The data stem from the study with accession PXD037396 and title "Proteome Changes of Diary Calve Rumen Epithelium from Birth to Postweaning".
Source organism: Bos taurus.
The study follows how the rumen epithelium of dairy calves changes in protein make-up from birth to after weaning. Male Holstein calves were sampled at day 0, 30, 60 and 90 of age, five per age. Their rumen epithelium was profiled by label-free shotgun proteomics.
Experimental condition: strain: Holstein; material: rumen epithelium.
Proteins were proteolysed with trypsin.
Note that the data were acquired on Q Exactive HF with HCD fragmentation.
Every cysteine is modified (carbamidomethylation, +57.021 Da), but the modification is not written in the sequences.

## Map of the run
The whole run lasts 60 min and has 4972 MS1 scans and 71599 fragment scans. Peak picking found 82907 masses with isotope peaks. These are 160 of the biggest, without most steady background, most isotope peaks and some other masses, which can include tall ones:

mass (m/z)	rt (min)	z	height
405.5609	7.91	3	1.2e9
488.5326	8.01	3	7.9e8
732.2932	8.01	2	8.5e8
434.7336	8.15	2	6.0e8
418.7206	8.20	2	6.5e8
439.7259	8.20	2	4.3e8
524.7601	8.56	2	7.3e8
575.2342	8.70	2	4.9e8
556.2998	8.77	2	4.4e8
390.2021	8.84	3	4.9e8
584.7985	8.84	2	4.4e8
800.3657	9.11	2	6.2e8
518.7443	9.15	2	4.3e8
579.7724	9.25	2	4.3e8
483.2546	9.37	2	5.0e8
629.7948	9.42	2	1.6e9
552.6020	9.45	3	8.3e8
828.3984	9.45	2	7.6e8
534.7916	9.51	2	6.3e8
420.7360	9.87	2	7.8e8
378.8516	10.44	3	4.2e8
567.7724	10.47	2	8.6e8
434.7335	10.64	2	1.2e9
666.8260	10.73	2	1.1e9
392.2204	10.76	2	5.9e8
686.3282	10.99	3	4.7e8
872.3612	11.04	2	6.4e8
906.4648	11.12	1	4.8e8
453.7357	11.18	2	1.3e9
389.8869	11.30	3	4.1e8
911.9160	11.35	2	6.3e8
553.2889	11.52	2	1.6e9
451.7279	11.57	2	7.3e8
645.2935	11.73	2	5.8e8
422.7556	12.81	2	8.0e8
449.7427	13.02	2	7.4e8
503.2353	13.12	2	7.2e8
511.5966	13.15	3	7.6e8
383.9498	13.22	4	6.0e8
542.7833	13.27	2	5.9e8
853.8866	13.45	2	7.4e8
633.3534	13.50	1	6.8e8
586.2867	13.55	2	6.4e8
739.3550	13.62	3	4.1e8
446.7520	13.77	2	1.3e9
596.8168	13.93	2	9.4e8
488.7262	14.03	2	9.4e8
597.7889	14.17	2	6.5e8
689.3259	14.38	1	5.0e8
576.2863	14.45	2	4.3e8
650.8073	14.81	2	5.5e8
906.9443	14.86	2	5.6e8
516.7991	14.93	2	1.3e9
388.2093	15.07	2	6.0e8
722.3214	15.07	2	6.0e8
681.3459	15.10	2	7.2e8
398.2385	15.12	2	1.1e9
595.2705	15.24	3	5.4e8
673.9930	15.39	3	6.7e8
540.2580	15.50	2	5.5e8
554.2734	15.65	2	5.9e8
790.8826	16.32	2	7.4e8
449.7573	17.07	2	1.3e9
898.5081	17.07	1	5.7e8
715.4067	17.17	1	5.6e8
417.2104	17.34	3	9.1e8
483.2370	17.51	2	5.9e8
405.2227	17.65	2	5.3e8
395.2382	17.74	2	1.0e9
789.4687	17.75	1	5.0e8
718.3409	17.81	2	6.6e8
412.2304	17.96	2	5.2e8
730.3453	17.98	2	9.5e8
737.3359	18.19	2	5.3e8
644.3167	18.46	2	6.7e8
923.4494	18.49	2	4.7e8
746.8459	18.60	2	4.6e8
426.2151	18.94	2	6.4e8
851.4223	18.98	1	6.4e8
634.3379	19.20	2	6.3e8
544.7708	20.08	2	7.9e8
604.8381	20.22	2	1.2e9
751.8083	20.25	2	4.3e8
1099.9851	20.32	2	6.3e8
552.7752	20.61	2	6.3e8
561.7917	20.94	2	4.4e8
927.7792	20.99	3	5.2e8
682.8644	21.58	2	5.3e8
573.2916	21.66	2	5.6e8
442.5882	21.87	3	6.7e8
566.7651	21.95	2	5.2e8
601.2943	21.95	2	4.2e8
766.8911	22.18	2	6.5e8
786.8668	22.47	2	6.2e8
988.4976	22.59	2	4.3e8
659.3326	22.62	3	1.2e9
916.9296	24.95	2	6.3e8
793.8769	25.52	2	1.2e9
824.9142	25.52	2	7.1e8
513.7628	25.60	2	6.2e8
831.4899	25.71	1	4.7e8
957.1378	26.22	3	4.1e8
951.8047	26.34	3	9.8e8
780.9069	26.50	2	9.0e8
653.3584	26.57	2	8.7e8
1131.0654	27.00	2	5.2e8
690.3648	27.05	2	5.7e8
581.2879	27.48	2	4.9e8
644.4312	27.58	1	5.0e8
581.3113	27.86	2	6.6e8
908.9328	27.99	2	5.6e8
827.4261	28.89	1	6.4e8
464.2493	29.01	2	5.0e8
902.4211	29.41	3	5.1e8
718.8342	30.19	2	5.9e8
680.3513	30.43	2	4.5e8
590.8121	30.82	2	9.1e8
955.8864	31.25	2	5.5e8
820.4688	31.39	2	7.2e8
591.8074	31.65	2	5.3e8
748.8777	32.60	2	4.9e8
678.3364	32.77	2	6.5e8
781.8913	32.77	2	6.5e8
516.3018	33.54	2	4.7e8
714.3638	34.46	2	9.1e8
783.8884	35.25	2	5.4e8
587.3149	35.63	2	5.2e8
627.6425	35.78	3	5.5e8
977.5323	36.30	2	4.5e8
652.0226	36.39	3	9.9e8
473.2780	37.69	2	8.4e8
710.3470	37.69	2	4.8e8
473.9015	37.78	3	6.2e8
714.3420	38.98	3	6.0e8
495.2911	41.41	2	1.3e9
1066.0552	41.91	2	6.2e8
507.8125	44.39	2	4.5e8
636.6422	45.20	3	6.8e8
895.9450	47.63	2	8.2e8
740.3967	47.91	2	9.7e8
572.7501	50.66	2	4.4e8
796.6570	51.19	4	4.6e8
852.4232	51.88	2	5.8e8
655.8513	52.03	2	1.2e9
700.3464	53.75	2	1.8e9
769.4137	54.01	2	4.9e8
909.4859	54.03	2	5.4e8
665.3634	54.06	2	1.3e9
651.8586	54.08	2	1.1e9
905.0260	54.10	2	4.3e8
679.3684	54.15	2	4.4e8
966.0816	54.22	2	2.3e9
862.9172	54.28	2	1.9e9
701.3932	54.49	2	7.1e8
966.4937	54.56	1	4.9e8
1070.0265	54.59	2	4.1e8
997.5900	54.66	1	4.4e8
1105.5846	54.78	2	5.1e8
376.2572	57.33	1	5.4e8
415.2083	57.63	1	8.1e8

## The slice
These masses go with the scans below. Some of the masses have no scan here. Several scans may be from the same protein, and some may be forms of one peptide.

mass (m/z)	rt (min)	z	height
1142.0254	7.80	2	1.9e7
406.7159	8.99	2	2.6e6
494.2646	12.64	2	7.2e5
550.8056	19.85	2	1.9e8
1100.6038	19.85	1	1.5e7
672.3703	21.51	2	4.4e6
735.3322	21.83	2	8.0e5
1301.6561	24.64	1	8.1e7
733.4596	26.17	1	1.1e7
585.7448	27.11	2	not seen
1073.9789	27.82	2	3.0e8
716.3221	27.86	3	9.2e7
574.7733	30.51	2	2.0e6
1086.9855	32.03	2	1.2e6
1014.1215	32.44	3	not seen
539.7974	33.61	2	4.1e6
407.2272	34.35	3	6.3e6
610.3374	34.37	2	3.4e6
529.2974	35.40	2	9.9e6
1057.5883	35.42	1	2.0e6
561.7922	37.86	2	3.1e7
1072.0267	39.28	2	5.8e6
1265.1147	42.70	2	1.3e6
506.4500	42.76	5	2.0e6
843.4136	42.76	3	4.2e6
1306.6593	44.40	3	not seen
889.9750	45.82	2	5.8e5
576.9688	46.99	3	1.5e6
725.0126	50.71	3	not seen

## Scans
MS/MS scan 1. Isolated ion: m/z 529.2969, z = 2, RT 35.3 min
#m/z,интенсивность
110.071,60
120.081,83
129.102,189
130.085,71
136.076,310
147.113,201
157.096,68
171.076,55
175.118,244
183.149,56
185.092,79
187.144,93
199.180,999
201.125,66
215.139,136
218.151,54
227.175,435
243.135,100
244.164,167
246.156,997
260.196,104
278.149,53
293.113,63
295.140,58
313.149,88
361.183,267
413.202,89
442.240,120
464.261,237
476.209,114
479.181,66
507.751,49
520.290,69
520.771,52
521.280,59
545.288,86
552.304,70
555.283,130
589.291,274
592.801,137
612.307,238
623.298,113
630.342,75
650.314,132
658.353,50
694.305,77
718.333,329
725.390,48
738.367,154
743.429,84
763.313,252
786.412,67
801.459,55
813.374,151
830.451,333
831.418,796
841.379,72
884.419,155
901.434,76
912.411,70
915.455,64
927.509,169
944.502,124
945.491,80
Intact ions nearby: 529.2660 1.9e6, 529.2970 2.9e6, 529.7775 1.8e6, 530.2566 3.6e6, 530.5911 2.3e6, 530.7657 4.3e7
Peak annotations: y1 +R at 175.118 | y2 +A at 246.156 | y3 +N[+0.9840] at 361.183 | y4 +D at 476.209 | y5 +I at 589.291 | y6 +E at 718.333 | y7 +L at 831.418 | y8 +I at 944.502 | b2 +II at 227.175 | a2 at 199.180 | prec-H2O++ at 520.290 | int LE-CO at 215.139 | int LE at 243.135
Best candidate: IILEIDN[+0.9840]AR - secure
From: IF rod domain-containing protein (KRT13, A0A3Q1LJB2)

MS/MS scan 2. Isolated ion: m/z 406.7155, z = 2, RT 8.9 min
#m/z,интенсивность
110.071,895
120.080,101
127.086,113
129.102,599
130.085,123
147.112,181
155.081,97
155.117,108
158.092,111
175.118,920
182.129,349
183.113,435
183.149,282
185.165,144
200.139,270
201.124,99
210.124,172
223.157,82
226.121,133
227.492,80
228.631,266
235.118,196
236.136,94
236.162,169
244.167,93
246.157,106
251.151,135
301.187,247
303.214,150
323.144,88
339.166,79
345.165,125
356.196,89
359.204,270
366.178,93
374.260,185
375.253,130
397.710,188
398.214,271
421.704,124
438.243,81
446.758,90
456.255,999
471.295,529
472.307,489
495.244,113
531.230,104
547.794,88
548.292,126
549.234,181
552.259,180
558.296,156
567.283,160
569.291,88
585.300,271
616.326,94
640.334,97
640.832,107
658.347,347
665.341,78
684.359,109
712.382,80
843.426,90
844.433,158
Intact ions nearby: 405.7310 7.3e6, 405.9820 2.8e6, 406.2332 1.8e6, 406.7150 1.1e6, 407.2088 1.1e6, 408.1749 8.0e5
Peak annotations: y1 +R at 175.118 | y3 +PS at 359.204 | y4 +P at 456.255 | y4++ at 228.631 | y5 +E at 585.300 | y6 +V at 684.359 | y1-NH3 at 158.092 | y4-H2O at 438.243 | y5-H2O at 567.283 | b2-H2O at 210.124 | b3-H2O at 339.166 | a2 at 200.139 | prec-H2O++ at 397.710
Best candidate: QVEPPSR - secure
From: Elongation factor 1-delta (EEF1D, A5D989)

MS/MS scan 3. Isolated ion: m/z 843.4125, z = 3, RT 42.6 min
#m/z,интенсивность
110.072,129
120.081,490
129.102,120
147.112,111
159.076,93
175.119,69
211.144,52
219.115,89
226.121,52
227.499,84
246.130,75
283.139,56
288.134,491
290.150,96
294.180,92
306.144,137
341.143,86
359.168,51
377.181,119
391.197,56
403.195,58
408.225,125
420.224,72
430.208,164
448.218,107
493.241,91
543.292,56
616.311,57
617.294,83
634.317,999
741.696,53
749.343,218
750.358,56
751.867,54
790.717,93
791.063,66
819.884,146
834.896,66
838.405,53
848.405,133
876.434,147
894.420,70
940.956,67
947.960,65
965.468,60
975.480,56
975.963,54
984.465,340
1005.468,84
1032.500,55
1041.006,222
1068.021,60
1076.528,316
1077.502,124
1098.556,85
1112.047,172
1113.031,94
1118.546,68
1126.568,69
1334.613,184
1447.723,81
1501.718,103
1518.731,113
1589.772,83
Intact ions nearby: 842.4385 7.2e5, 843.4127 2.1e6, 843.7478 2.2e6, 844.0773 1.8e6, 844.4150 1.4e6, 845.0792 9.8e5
Peak annotations: y1 +K at 147.112 | y2 +F at 294.180 | y3 +N at 408.225 | y5 +PE at 634.317 | y6 +D at 749.343 | y7 +V at 848.405 | y8++ +H at 493.241 | y9 +L at 1098.556 | y12 +CDK at 1501.718 | y13++ +H at 819.884 | y14++ +L at 876.434 | y15++ +E at 940.956 | y16++ +S at 984.465 | y17++ +L at 1041.006 | y18++ +A at 1076.528 | y19++ +A at 1112.047 | y19+++ at 741.696 | y20+++ +F at 790.717 | b2 +GT at 159.076 | b3 +F at 306.144 | b4 +A at 377.181 | b5 +A at 448.218 | b17++ at 947.960 | y1-H2O at 129.102 | y3-NH3 at 391.197 | y5-H2O at 616.311 | y5-NH3 at 617.294 | y16-NH3++ at 975.963 | y17-NH3++ at 1032.500 | y18-NH3++ at 1068.021 | b3-H2O at 288.134 | b4-H2O at 359.168 | b5-H2O at 430.208 | b6-H2O at 543.292 | a5 at 420.224 | int FAA at 290.150 | int PEN at 341.143 | immonium H at 110.072 | immonium F at 120.081
Best candidate: GTFAALSELHCDKLHVDPENFK - secure
From: Hemoglobin subunit beta (HBB, P02070) (or a close relative)

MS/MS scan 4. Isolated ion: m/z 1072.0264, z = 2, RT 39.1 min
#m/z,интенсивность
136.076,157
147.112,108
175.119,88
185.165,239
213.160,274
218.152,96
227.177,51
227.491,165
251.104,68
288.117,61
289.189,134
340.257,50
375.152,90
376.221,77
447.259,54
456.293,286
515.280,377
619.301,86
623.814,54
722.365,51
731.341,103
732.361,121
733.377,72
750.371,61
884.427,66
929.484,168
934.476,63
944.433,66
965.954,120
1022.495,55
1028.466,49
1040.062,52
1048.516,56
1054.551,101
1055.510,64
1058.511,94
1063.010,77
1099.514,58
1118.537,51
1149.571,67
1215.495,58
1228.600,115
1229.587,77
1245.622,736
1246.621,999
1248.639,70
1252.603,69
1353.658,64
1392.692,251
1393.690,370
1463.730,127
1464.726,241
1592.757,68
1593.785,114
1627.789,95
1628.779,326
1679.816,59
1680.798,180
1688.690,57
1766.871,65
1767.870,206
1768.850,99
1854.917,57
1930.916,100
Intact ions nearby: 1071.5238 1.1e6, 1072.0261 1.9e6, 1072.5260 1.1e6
Peak annotations: no assignments
Best candidate: unassigned

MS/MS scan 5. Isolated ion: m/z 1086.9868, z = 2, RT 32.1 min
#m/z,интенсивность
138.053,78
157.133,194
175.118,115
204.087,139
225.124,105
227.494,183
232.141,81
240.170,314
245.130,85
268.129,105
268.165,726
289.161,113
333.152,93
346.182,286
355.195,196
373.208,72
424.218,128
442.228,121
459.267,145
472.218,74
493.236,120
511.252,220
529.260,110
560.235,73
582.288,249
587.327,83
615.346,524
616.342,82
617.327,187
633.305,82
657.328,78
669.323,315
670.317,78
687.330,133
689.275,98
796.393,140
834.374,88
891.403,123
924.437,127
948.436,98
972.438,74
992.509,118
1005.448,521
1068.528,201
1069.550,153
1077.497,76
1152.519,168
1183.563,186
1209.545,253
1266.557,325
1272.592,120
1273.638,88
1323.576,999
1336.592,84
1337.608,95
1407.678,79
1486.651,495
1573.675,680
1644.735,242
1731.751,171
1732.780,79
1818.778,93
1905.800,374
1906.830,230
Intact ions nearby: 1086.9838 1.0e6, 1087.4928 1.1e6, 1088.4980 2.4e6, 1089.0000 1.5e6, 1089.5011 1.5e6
Peak annotations: y1 +R at 175.118 | y2 +G at 232.141 | y3 +G at 289.161 | y4 +G at 346.182 | y5 +L at 459.267 | y6 +Q at 587.327 | y8 +SC at 834.374 | y9 +G at 891.403 | y10 +G at 948.436 | y11 +G at 1005.448 | y12 +F at 1152.519 | y13 +G at 1209.545 | y14 +G at 1266.557 | y15 +G at 1323.576 | y16 +Y at 1486.651 | y17 +S at 1573.675 | y18 +A at 1644.735 | y19 +S at 1731.751 | y20 +S at 1818.778 | y21 +S at 1905.800 | b2 +[+26.0157]-LQ at 268.165 | b3 +S at 355.195 | b4 +S at 442.228 | b5 +S at 529.260 | b7 +AS at 687.330 | b4-H2O at 424.218 | b5-H2O at 511.252 | b6-H2O at 582.288 | b7-H2O at 669.323 | a2 at 240.170
Best candidate: [+26.0157]-LQSSSASYGGGFGGGSCQLGGGR - favoured
From: IF rod domain-containing protein (KRT13, A0A3Q1LJB2), if the peptide is right

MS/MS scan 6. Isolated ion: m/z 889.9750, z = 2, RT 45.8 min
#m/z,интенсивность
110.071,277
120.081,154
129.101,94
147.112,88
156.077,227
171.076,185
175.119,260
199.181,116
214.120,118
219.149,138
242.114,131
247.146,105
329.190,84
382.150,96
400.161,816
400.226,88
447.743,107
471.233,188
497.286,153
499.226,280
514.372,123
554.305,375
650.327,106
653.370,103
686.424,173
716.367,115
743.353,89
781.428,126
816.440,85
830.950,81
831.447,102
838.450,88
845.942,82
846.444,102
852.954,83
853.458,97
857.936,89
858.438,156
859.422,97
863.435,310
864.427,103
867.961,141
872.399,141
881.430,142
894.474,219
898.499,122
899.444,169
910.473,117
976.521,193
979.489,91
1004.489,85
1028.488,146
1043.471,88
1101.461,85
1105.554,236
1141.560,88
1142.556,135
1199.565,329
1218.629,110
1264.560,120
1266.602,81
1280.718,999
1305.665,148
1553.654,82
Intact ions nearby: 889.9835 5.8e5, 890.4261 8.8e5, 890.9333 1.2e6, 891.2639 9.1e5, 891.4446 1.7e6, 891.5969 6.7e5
Peak annotations: y1 +R at 175.119 | y4 +ILI at 514.372 | y6 +GD at 686.424 | y8 +PN[+0.9840] at 898.499 | y12 at 1280.718 | y15++ +DHV at 816.440 | b3 +FDH at 400.161 | b4 +V at 499.226 | b3-H2O at 382.150 | b8-H2O at 863.435 | a4 at 471.233 | immonium H at 110.071 | immonium F at 120.081
Best candidate: FDHVPLATPN[+0.9840]GDILIR - probable
From: ATP binding cassette subfamily D member 3 (ABCD3, A0A3Q1LG95)

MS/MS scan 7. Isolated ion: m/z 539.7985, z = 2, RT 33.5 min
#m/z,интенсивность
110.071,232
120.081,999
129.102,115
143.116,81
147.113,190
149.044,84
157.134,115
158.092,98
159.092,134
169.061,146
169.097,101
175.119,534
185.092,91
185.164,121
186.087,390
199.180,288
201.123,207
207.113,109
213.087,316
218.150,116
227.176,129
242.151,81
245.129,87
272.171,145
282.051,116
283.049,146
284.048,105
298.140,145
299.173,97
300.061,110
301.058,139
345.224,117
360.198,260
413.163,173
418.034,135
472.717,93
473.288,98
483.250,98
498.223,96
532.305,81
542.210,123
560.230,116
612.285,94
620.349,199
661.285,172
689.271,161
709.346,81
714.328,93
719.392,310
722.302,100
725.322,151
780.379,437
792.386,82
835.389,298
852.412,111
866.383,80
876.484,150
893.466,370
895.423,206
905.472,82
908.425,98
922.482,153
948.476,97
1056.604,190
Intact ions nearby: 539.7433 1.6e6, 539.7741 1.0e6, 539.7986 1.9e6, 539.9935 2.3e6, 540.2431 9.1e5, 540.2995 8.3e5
Relative to scan 1, the neutral mass is about 21.00 Da heavier. Shared peaks include scan 1's b2 and y1. Moved by the same mass: that scan's y7 to 852.412.
Peak annotations: y1 +R at 175.119 | y3 +NA at 360.198 | y7 at 852.412 | y8++ +I at 483.250 | b2 +II at 227.176 | b6 at 719.392 | y1-NH3 at 158.092 | y6-NH3 at 722.302 | y7-NH3 at 835.389 | y8-NH3 at 948.476 | a2 at 199.180
Best candidate: IILEIDNAR, carrying a sodium ion in place of a proton (+21.982 Da) at an undetermined site - probable
From: IF rod domain-containing protein (KRT13, A0A3Q1LJB2)

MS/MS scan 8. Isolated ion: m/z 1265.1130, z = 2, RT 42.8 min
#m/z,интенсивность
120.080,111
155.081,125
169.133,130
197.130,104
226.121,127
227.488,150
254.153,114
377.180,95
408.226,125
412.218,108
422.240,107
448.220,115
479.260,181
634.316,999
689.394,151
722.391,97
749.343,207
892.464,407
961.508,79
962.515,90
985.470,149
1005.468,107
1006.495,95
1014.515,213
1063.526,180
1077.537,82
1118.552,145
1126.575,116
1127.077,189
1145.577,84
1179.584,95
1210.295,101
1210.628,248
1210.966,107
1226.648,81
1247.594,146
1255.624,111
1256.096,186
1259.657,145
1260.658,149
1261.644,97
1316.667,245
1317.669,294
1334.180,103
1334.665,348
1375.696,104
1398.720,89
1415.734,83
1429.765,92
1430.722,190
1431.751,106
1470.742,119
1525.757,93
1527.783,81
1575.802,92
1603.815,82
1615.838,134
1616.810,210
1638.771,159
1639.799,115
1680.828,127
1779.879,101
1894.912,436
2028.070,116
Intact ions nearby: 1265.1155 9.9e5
Peak annotations: y3 +NFK at 408.226 | y5 +PE at 634.316 | y6 +D at 749.343 | y8 +HV at 985.470 | y10 +KL at 1226.648 | y13 +HCD at 1638.771 | b4 at 377.180 | b5 +A at 448.220 | b15 at 1680.828 | b16 +V at 1779.879 | b17 +D at 1894.912 | b14-H2O at 1525.757 | prec-NH3++ at 1256.096 | immonium F at 120.080
Best candidate: GTFAALSELHCDKLHVDPENFK at M+1 - probable
From: Hemoglobin subunit beta (HBB, P02070) (or a close relative)

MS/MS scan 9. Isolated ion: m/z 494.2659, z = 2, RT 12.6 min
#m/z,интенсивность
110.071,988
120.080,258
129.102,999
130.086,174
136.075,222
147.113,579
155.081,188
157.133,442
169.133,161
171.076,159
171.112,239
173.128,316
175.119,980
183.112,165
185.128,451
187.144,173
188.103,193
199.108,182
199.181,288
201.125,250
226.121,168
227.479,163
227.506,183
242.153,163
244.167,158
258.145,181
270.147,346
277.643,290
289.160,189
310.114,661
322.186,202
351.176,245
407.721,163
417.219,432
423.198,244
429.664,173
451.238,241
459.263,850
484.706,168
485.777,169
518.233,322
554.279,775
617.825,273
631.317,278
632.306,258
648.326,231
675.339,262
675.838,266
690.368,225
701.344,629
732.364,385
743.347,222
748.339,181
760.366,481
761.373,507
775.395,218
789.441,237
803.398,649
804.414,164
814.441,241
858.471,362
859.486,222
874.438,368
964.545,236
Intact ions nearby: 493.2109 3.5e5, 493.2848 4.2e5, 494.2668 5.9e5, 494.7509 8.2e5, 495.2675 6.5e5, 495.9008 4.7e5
Peak annotations: y1 +R at 175.119 | y2 +N at 289.160 | y4 +DN at 518.233 | y5 +I at 631.317 | y6 +T at 732.364 | y7 +A at 803.398 | y8 +A at 874.438 | b2 +LA at 185.128 | a2 at 157.133
Best candidate: LAATIDNNR - secure
From: IF rod domain-containing protein (KRT13, A0A3Q1LJB2)

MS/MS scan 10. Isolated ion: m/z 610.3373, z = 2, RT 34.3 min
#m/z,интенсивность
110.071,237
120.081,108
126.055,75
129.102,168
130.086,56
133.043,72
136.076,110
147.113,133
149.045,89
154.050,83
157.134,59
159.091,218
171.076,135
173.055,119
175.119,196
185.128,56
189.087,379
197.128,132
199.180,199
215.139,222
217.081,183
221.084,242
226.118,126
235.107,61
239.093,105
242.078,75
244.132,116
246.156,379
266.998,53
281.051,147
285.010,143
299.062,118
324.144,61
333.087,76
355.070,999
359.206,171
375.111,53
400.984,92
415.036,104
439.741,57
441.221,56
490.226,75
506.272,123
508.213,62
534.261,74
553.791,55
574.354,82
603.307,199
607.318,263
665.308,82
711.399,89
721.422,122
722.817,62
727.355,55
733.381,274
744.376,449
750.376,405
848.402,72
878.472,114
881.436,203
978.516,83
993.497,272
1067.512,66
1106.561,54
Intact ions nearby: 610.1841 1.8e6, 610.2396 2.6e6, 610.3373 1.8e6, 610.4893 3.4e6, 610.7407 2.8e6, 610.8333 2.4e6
Peak annotations: y1 +R at 175.119 | y2 +A at 246.156 | y4 +ED at 490.226 | y5 +I at 603.307 | y6 +F at 750.376 | y7 +K at 878.472 | y7++ at 439.741 | y8 +D at 993.497 | y9++ +L at 553.791 | a2 at 199.180 | immonium F at 120.081
Best candidate: LLDKFIEDAR - secure
From: Serpin A3-4 (SERPINA3-4, A2I7N0) (or a close relative)

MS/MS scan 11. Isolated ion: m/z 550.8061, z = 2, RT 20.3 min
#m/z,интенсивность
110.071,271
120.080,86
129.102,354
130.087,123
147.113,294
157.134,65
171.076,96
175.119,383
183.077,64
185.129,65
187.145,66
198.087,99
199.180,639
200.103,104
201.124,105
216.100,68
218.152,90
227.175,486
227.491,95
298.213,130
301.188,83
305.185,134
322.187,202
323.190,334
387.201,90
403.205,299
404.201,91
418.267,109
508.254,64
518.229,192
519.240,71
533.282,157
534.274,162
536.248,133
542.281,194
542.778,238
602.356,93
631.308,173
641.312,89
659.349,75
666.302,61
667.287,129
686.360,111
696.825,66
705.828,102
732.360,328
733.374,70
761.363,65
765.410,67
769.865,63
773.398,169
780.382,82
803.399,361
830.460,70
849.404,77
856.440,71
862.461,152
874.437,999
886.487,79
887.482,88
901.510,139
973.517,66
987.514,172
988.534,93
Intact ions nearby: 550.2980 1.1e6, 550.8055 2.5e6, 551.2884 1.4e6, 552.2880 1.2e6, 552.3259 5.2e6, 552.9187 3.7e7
Relative to scan 9, the neutral mass is about 113.08 Da heavier. Shared peaks include that scan's y1, y4, y5, y6, y7 and y8. Shifted by that mass: that scan's b2 to 298.213 (b3 here).
Peak annotations: y1 +R at 175.119 | y3 +NN at 403.205 | y4 +D at 518.229 | y5 +I at 631.308 | y6 +T at 732.360 | y7 +A at 803.399 | y8 +A at 874.437 | y9 +L at 987.514 | b2 +IL at 227.175 | b3 +A at 298.213 | a2 at 199.180 | int LA-CO at 157.134 | int LA at 185.129
Best candidate: ILAATIDNNR - secure
From: IF rod domain-containing protein (KRT13, A0A3Q1LJB2)

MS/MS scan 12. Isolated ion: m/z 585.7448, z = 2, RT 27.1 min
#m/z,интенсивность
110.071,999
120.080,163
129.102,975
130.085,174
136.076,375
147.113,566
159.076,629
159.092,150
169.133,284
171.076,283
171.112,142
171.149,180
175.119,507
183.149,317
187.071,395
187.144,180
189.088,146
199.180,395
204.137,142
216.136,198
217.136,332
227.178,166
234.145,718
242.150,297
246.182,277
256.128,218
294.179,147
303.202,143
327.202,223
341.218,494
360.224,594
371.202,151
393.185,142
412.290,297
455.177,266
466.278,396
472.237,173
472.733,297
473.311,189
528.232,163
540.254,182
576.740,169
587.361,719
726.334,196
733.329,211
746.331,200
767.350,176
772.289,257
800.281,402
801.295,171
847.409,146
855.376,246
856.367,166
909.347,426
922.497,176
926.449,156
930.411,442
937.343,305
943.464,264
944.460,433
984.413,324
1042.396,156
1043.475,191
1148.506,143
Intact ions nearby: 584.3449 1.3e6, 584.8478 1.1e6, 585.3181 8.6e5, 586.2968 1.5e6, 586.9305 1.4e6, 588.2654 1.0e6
Peak annotations: no assignments
Best candidate: unassigned

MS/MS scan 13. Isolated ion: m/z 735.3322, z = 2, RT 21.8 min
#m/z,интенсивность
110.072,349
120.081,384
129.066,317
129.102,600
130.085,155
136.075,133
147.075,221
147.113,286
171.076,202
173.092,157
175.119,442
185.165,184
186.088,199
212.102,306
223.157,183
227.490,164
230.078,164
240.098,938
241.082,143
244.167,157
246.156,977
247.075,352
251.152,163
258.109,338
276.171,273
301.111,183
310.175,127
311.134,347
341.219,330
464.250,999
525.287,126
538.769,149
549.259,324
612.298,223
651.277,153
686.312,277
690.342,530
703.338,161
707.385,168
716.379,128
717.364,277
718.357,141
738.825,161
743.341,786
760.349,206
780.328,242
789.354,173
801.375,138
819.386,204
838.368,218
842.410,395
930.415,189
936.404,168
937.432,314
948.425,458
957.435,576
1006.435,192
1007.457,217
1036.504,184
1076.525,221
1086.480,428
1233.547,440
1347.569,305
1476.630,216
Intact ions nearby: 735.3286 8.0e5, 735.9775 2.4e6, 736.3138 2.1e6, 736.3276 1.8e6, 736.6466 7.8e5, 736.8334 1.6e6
Peak annotations: y1 +K at 147.113 | y2 +Y at 310.175 | y4 +PG at 464.250 | y6 +PE at 690.342 | y7 +E at 819.386 | y8 +E at 948.425 | y9 +K at 1076.525 | y9++ at 538.769 | y10++ +F at 612.298 | b2 +MD at 247.075 | b5 +FKE at 651.277 | b6 +E at 780.328 | y1-H2O at 129.102 | y1-NH3 at 130.085 | y7-H2O at 801.375 | y8-H2O at 930.415 | immonium F at 120.081 | immonium Y at 136.075
Best candidate: MDFKEEPEPGYK - secure
From: Glutamine--tRNA ligase (QARS1, Q3MHH4)
Another precursor seems to contribute: EQAGGDATENFEDVGHSTDAR/3 at m/z 735.98, with y1 at 175.119 | y2 at 246.156 | b2 at 258.109 | y5 at 549.259 | y7 at 743.341 | y8 at 842.410 | y9 at 957.435 | y10 at 1086.480 | y11 at 1233.547 | y13 at 1476.630

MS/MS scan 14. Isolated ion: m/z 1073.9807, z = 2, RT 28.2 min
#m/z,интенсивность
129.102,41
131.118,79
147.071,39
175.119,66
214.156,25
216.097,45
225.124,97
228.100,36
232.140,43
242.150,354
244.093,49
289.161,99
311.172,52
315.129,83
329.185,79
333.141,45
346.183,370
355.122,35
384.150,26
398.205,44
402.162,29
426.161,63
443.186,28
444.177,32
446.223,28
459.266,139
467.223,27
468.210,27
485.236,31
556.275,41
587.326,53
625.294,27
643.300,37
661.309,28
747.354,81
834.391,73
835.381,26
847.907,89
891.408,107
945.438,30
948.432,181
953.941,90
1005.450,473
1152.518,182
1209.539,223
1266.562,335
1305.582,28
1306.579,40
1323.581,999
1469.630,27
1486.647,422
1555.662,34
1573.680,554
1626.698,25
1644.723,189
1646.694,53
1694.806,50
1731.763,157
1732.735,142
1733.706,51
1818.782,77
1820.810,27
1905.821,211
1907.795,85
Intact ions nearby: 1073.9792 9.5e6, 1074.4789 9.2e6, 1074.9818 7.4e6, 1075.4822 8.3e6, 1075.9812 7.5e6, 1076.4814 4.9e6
Peak annotations: y1 +R at 175.119 | y2 +G at 232.140 | y3 +G at 289.161 | y4 +G at 346.183 | y5 +L at 459.266 | y6 +Q at 587.326 | y7 +C at 747.354 | y8 +S at 834.391 | y9 +G at 891.408 | y10 +G at 948.432 | y11 +G at 1005.450 | y12 +F at 1152.518 | y13 +G at 1209.539 | y14 +G at 1266.562 | y15 +G at 1323.581 | y16 +Y at 1486.647 | y17 +S at 1573.680 | y18 +A at 1644.723 | y19 +S at 1731.763 | y20 +S at 1818.782 | y21 +S at 1905.821 | b2 +LQ at 242.150 | b3 +S at 329.185 | b7 at 661.309 | y15-H2O at 1305.582 | y16-NH3 at 1469.630 | y17-H2O at 1555.662 | y18-H2O at 1626.698 | b2-NH3 at 225.124 | b3-H2O at 311.172 | b4-H2O at 398.205 | b5-H2O at 485.236 | b6-H2O at 556.275 | b7-H2O at 643.300 | a2 at 214.156 | int QS at 216.097 | int SSSA at 333.141 | y15-H2O isotope at 1306.579
Best candidate: LQSSSASYGGGFGGGSCQLGGGR - secure
From: IF rod domain-containing protein (KRT13, A0A3Q1LJB2)

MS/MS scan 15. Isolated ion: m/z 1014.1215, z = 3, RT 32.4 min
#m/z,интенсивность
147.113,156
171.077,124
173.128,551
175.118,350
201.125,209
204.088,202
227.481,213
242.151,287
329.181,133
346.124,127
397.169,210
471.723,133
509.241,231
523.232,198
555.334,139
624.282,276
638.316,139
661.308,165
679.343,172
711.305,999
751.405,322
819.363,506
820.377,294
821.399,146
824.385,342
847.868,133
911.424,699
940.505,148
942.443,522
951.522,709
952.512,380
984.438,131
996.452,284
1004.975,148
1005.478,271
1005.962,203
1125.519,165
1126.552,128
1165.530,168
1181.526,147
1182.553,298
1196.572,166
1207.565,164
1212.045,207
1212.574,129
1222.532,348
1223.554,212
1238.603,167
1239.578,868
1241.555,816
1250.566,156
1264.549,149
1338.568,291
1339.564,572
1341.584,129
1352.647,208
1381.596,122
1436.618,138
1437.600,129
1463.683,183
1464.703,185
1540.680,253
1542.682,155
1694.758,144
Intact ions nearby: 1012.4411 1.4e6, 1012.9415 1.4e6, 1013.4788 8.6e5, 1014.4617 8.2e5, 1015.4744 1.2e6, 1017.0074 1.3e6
Peak annotations: y1 +R at 175.118 | y4 +CST at 523.232 | y5 +T at 624.282 | y6 +S at 711.305 | y8 +SI at 911.424 | y10 +GR[+0.9840] at 1125.519 | y11 +G at 1182.553 | y12 +G at 1239.578 | y13 +L at 1352.647 | b2 +LQ at 242.151 | b3 +S at 329.181 | b7 at 661.308 | b8 +Y at 824.385 | b25++ at 1165.530 | b28++ +STC at 1339.564 | y12-NH3 at 1222.532 | y14-NH3 at 1463.683 | b13-H2O at 1181.526 | b27-H2O++ at 1250.566
Best candidate: LQSSSASYGGGFGGGSCQLGGGR[+0.9840]SISTCSTR - uncertain
From: IF rod domain-containing protein (KRT13, A0A3Q1LJB2), if the peptide is right

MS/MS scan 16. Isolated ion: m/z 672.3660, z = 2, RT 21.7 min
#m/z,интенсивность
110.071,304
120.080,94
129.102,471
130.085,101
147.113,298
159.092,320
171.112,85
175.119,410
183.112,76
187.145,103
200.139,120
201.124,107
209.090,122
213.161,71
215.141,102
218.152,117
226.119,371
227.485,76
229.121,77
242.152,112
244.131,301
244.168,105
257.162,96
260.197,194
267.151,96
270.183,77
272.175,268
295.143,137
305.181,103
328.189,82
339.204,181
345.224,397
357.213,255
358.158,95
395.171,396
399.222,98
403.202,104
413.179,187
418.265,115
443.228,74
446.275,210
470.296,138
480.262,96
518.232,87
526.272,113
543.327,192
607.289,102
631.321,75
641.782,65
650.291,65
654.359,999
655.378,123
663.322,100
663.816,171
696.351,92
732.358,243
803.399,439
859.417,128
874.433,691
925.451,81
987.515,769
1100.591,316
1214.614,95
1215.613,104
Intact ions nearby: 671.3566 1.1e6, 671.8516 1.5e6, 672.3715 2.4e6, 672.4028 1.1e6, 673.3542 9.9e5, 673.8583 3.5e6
Against scan 11, this peptide measures about 243.12 Da heavier. The peaks in common include scan 11's y1, y3, y4, y5, y6, y7, y8 and y9. Shifted by that mass: scan 11's b2 to 470.296 (b4 here).
Peak annotations: y1 +R at 175.119 | y3 +NN at 403.202 | y4 +D at 518.232 | y5 +I at 631.321 | y6 +T at 732.358 | y7 +A at 803.399 | y8 +A at 874.433 | y9 +L at 987.515 | y10 +I at 1100.591 | b2 +DK at 244.131 | b3 +I at 357.213 | b4 +L at 470.296 | b2-H2O at 226.119 | b3-H2O at 339.204
Best candidate: DKILAATIDNNR - secure
From: IF rod domain-containing protein (KRT13, A0A3Q1LJB2)

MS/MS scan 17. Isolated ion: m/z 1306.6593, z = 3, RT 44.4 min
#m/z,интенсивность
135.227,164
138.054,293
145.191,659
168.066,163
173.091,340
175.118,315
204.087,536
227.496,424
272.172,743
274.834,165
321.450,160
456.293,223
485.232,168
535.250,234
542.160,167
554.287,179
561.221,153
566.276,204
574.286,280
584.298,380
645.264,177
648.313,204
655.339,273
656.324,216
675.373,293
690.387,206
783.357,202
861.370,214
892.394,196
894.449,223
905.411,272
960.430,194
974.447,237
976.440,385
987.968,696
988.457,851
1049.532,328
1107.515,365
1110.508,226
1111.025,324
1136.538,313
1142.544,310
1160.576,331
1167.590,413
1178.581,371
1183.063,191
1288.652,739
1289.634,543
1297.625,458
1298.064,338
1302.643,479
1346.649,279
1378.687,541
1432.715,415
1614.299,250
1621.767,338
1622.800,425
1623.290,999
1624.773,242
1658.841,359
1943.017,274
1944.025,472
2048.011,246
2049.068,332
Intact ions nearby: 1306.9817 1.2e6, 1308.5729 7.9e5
Peak annotations: y1 +R at 175.118 | y2 +P at 272.172 | y4 +AI at 456.293 | y9 at 1049.532 | y10 +E at 1178.581 | y12 +SL at 1378.687 | y19 at 2048.011 | y25++ at 1302.643 | y32++ at 1622.800 | b2 +TA at 173.091 | y10-H2O at 1160.576 | y13-NH3 at 1432.715 | y32-NH3++ at 1614.299 | b6-H2O at 485.232 | b7-H2O at 584.298 | b8-H2O at 655.339 | y32++ isotope at 1623.290
Best candidate: TAVGSSVAPGNIATSPSSPTSPTLDATASLEMNNPHAIPR at M+1 - favoured; TAVGSSVAPGN[+0.9840]IATSPSSPTSPTLDATASLEMNNPHAIPR - outside chance
The extra dalton could be deamidation or an isotope peak.
From: Protein numb homolog (NUMB, E1B8G1)

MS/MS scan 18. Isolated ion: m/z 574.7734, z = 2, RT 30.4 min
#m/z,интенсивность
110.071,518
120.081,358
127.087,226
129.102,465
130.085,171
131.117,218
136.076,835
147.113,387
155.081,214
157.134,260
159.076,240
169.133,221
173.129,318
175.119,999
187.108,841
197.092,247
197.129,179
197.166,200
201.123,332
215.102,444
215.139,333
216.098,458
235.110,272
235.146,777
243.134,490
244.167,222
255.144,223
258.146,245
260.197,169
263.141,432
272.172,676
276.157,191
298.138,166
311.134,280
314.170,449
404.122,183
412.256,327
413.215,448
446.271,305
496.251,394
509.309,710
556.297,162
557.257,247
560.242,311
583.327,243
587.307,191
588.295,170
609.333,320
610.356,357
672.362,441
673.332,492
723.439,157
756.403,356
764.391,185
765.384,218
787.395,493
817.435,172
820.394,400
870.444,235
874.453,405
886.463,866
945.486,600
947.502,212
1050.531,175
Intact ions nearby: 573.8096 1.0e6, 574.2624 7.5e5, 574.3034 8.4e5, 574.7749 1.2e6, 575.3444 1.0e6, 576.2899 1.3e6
Peak annotations: y1 +K at 147.113 | y2 +E at 276.157 | y3 +H at 413.215 | y4 +M[+15.9949] at 560.242 | y5 +L at 673.332 | y6 +F at 820.394 | b2 +[+42.0106]-AT at 215.102 | y1-H2O at 129.102 | y1-NH3 at 130.085 | y2-H2O at 258.146 | y4-CH4SO at 496.251 | y5-CH4SO at 609.333 | y6-CH4SO at 756.403 | y7-CH4SO at 870.444 | b2-H2O at 197.092 | b3-H2O at 311.134 | a2 at 187.108 | immonium H at 110.071 | immonium F at 120.081
Best candidate: [+42.0106]-ATNFLM[+15.9949]HEK - secure
From: Elongation factor 1-delta (EEF1D, A5D989)
Another precursor seems to contribute: LEAIITPPPAK/2 at m/z 575.34, with b2 at 243.134 | b3 at 314.170 | y4 at 412.256 | y5 at 509.309 | y6 at 610.356 | y7 at 723.439

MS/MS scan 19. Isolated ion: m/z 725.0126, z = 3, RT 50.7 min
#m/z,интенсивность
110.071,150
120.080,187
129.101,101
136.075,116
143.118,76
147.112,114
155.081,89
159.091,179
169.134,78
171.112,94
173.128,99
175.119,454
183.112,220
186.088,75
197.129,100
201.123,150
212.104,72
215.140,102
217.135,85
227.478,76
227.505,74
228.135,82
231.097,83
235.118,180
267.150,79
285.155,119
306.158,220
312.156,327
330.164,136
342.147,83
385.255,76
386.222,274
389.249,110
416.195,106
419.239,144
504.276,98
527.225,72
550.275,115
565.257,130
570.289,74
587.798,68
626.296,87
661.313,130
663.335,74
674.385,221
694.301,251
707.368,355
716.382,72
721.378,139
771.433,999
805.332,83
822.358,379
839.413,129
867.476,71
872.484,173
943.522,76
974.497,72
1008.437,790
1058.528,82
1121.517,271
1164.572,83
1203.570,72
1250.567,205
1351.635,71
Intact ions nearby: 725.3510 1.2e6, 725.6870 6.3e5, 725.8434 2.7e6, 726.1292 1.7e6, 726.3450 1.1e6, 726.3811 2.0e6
Peak annotations: y1 +R at 175.119 | y3 +LT at 389.249 | y4 +D at 504.276 | y6 +GI at 674.385 | y7 +P at 771.433 | y7++ at 386.222 | y8 +T at 872.484 | y9 +A at 943.522 | b3 +[-17.0265]-QMV at 342.147 | b5 +GQ at 527.225 | b6 +V at 626.296 | b8 +NV at 839.413 | int VGQ at 285.155 | int DLT-H2O at 312.156 | int DLT at 330.164 | int MVGQ at 416.195
Best candidate: [-17.0265]-QMVGQVNVEM[+15.9949]DATPGIDLTR - secure
From: IF rod domain-containing protein (KRT13, A0A3Q1LJB2)

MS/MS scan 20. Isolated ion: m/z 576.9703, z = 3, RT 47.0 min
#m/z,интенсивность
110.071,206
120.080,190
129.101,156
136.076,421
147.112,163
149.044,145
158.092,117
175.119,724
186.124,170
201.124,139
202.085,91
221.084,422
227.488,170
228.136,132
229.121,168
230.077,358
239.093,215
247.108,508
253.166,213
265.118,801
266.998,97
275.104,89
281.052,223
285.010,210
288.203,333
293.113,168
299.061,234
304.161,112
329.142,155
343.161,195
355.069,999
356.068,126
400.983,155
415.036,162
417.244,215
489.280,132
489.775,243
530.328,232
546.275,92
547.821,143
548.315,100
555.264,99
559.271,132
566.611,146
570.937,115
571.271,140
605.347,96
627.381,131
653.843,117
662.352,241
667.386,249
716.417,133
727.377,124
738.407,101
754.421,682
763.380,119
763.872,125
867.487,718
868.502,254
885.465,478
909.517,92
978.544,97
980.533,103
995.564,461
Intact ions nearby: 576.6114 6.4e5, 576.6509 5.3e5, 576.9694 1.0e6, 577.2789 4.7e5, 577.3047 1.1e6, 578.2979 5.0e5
Peak annotations: y1 +R at 175.119 | y2 +E at 304.161 | y3 +L at 417.244 | y4 +I at 530.328 | y5 +H at 667.386 | y6 +S at 754.421 | y8 +QL at 995.564 | y9++ +V at 547.821 | y11++ +DN at 662.352 | b2 +EY at 293.113 | y1-NH3 at 158.092 | y8-NH3 at 978.544 | y8-H2O++ at 489.280 | y8-NH3++ at 489.775 | y11-NH3++ at 653.843 | b2-H2O at 275.104 | a2 at 265.118 | int LDN at 343.161 | immonium H at 110.071 | immonium Y at 136.076
Best candidate: EYLDNVQLSHILER - secure
From: ATP binding cassette subfamily D member 3 (ABCD3, A0A3Q1LG95)

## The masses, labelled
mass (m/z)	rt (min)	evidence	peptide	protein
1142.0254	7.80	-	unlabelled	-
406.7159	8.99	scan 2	QVEPPSR	EEF1D
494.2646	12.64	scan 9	LAATIDNNR	KRT13
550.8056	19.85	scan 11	ILAATIDNNR	KRT13
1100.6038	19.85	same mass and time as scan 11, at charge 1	ILAATIDNNR	KRT13
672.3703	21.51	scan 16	DKILAATIDNNR	KRT13
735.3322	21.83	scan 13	MDFKEEPEPGYK	QARS1
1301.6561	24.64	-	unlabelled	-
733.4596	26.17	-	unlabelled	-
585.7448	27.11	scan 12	unlabelled	-
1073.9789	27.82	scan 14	LQSSSASYGGGFGGGSCQLGGGR	KRT13
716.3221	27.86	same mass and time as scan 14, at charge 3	LQSSSASYGGGFGGGSCQLGGGR	KRT13
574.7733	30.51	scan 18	[+42.0106]-ATNFLM[+15.9949]HEK	EEF1D
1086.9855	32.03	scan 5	[+26.0157]-LQSSSASYGGGFGGGSCQLGGGR (uncertain)	KRT13, if the peptide is right
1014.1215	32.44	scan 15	LQSSSASYGGGFGGGSCQLGGGR[+0.9840]SISTCSTR (only a guess)	KRT13, if the peptide is right
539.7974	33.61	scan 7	IILEIDNAR, carrying a sodium ion in place of a proton (+21.982 Da) at an undetermined site	KRT13
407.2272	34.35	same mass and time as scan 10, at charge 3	LLDKFIEDAR	SERPINA3-4 (or a close relative)
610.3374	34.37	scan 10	LLDKFIEDAR	SERPINA3-4 (or a close relative)
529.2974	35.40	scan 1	IILEIDN[+0.9840]AR	KRT13
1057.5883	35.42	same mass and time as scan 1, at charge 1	IILEIDN[+0.9840]AR	KRT13
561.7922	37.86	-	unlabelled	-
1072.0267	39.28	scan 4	unlabelled	-
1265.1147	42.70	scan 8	GTFAALSELHCDKLHVDPENFK at M+1	HBB (or a close relative)
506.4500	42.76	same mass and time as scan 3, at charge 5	GTFAALSELHCDKLHVDPENFK	HBB (or a close relative)
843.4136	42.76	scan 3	GTFAALSELHCDKLHVDPENFK	HBB (or a close relative)
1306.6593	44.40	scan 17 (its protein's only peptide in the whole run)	TAVGSSVAPGNIATSPSSPTSPTLDATASLEMNNPHAIPR at M+1 (uncertain)	NUMB (rests on one peptide)
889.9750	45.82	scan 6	FDHVPLATPN[+0.9840]GDILIR	ABCD3
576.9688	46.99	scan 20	EYLDNVQLSHILER	ABCD3
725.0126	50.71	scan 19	[-17.0265]-QMVGQVNVEM[+15.9949]DATPGIDLTR	KRT13

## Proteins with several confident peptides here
- Scans 1, 7, 9, 11, 14, 16 and 19: 6 peptides of IF rod domain-containing protein (KRT13, A0A3Q1LJB2). These scans cover residues 5-27, 160-180 and 249-268 of its 415 residues. Scans 5 and 15 may belong here too.
- Scans 2 and 18: 2 peptides of Elongation factor 1-delta (EEF1D, A5D989). These scans cover residues 2-10 and 137-143 of its 280 residues.
- Scans 6 and 20: 2 peptides of ATP binding cassette subfamily D member 3 (ABCD3, A0A3Q1LG95). These scans cover residues 442-457 and 544-557 of its 659 residues.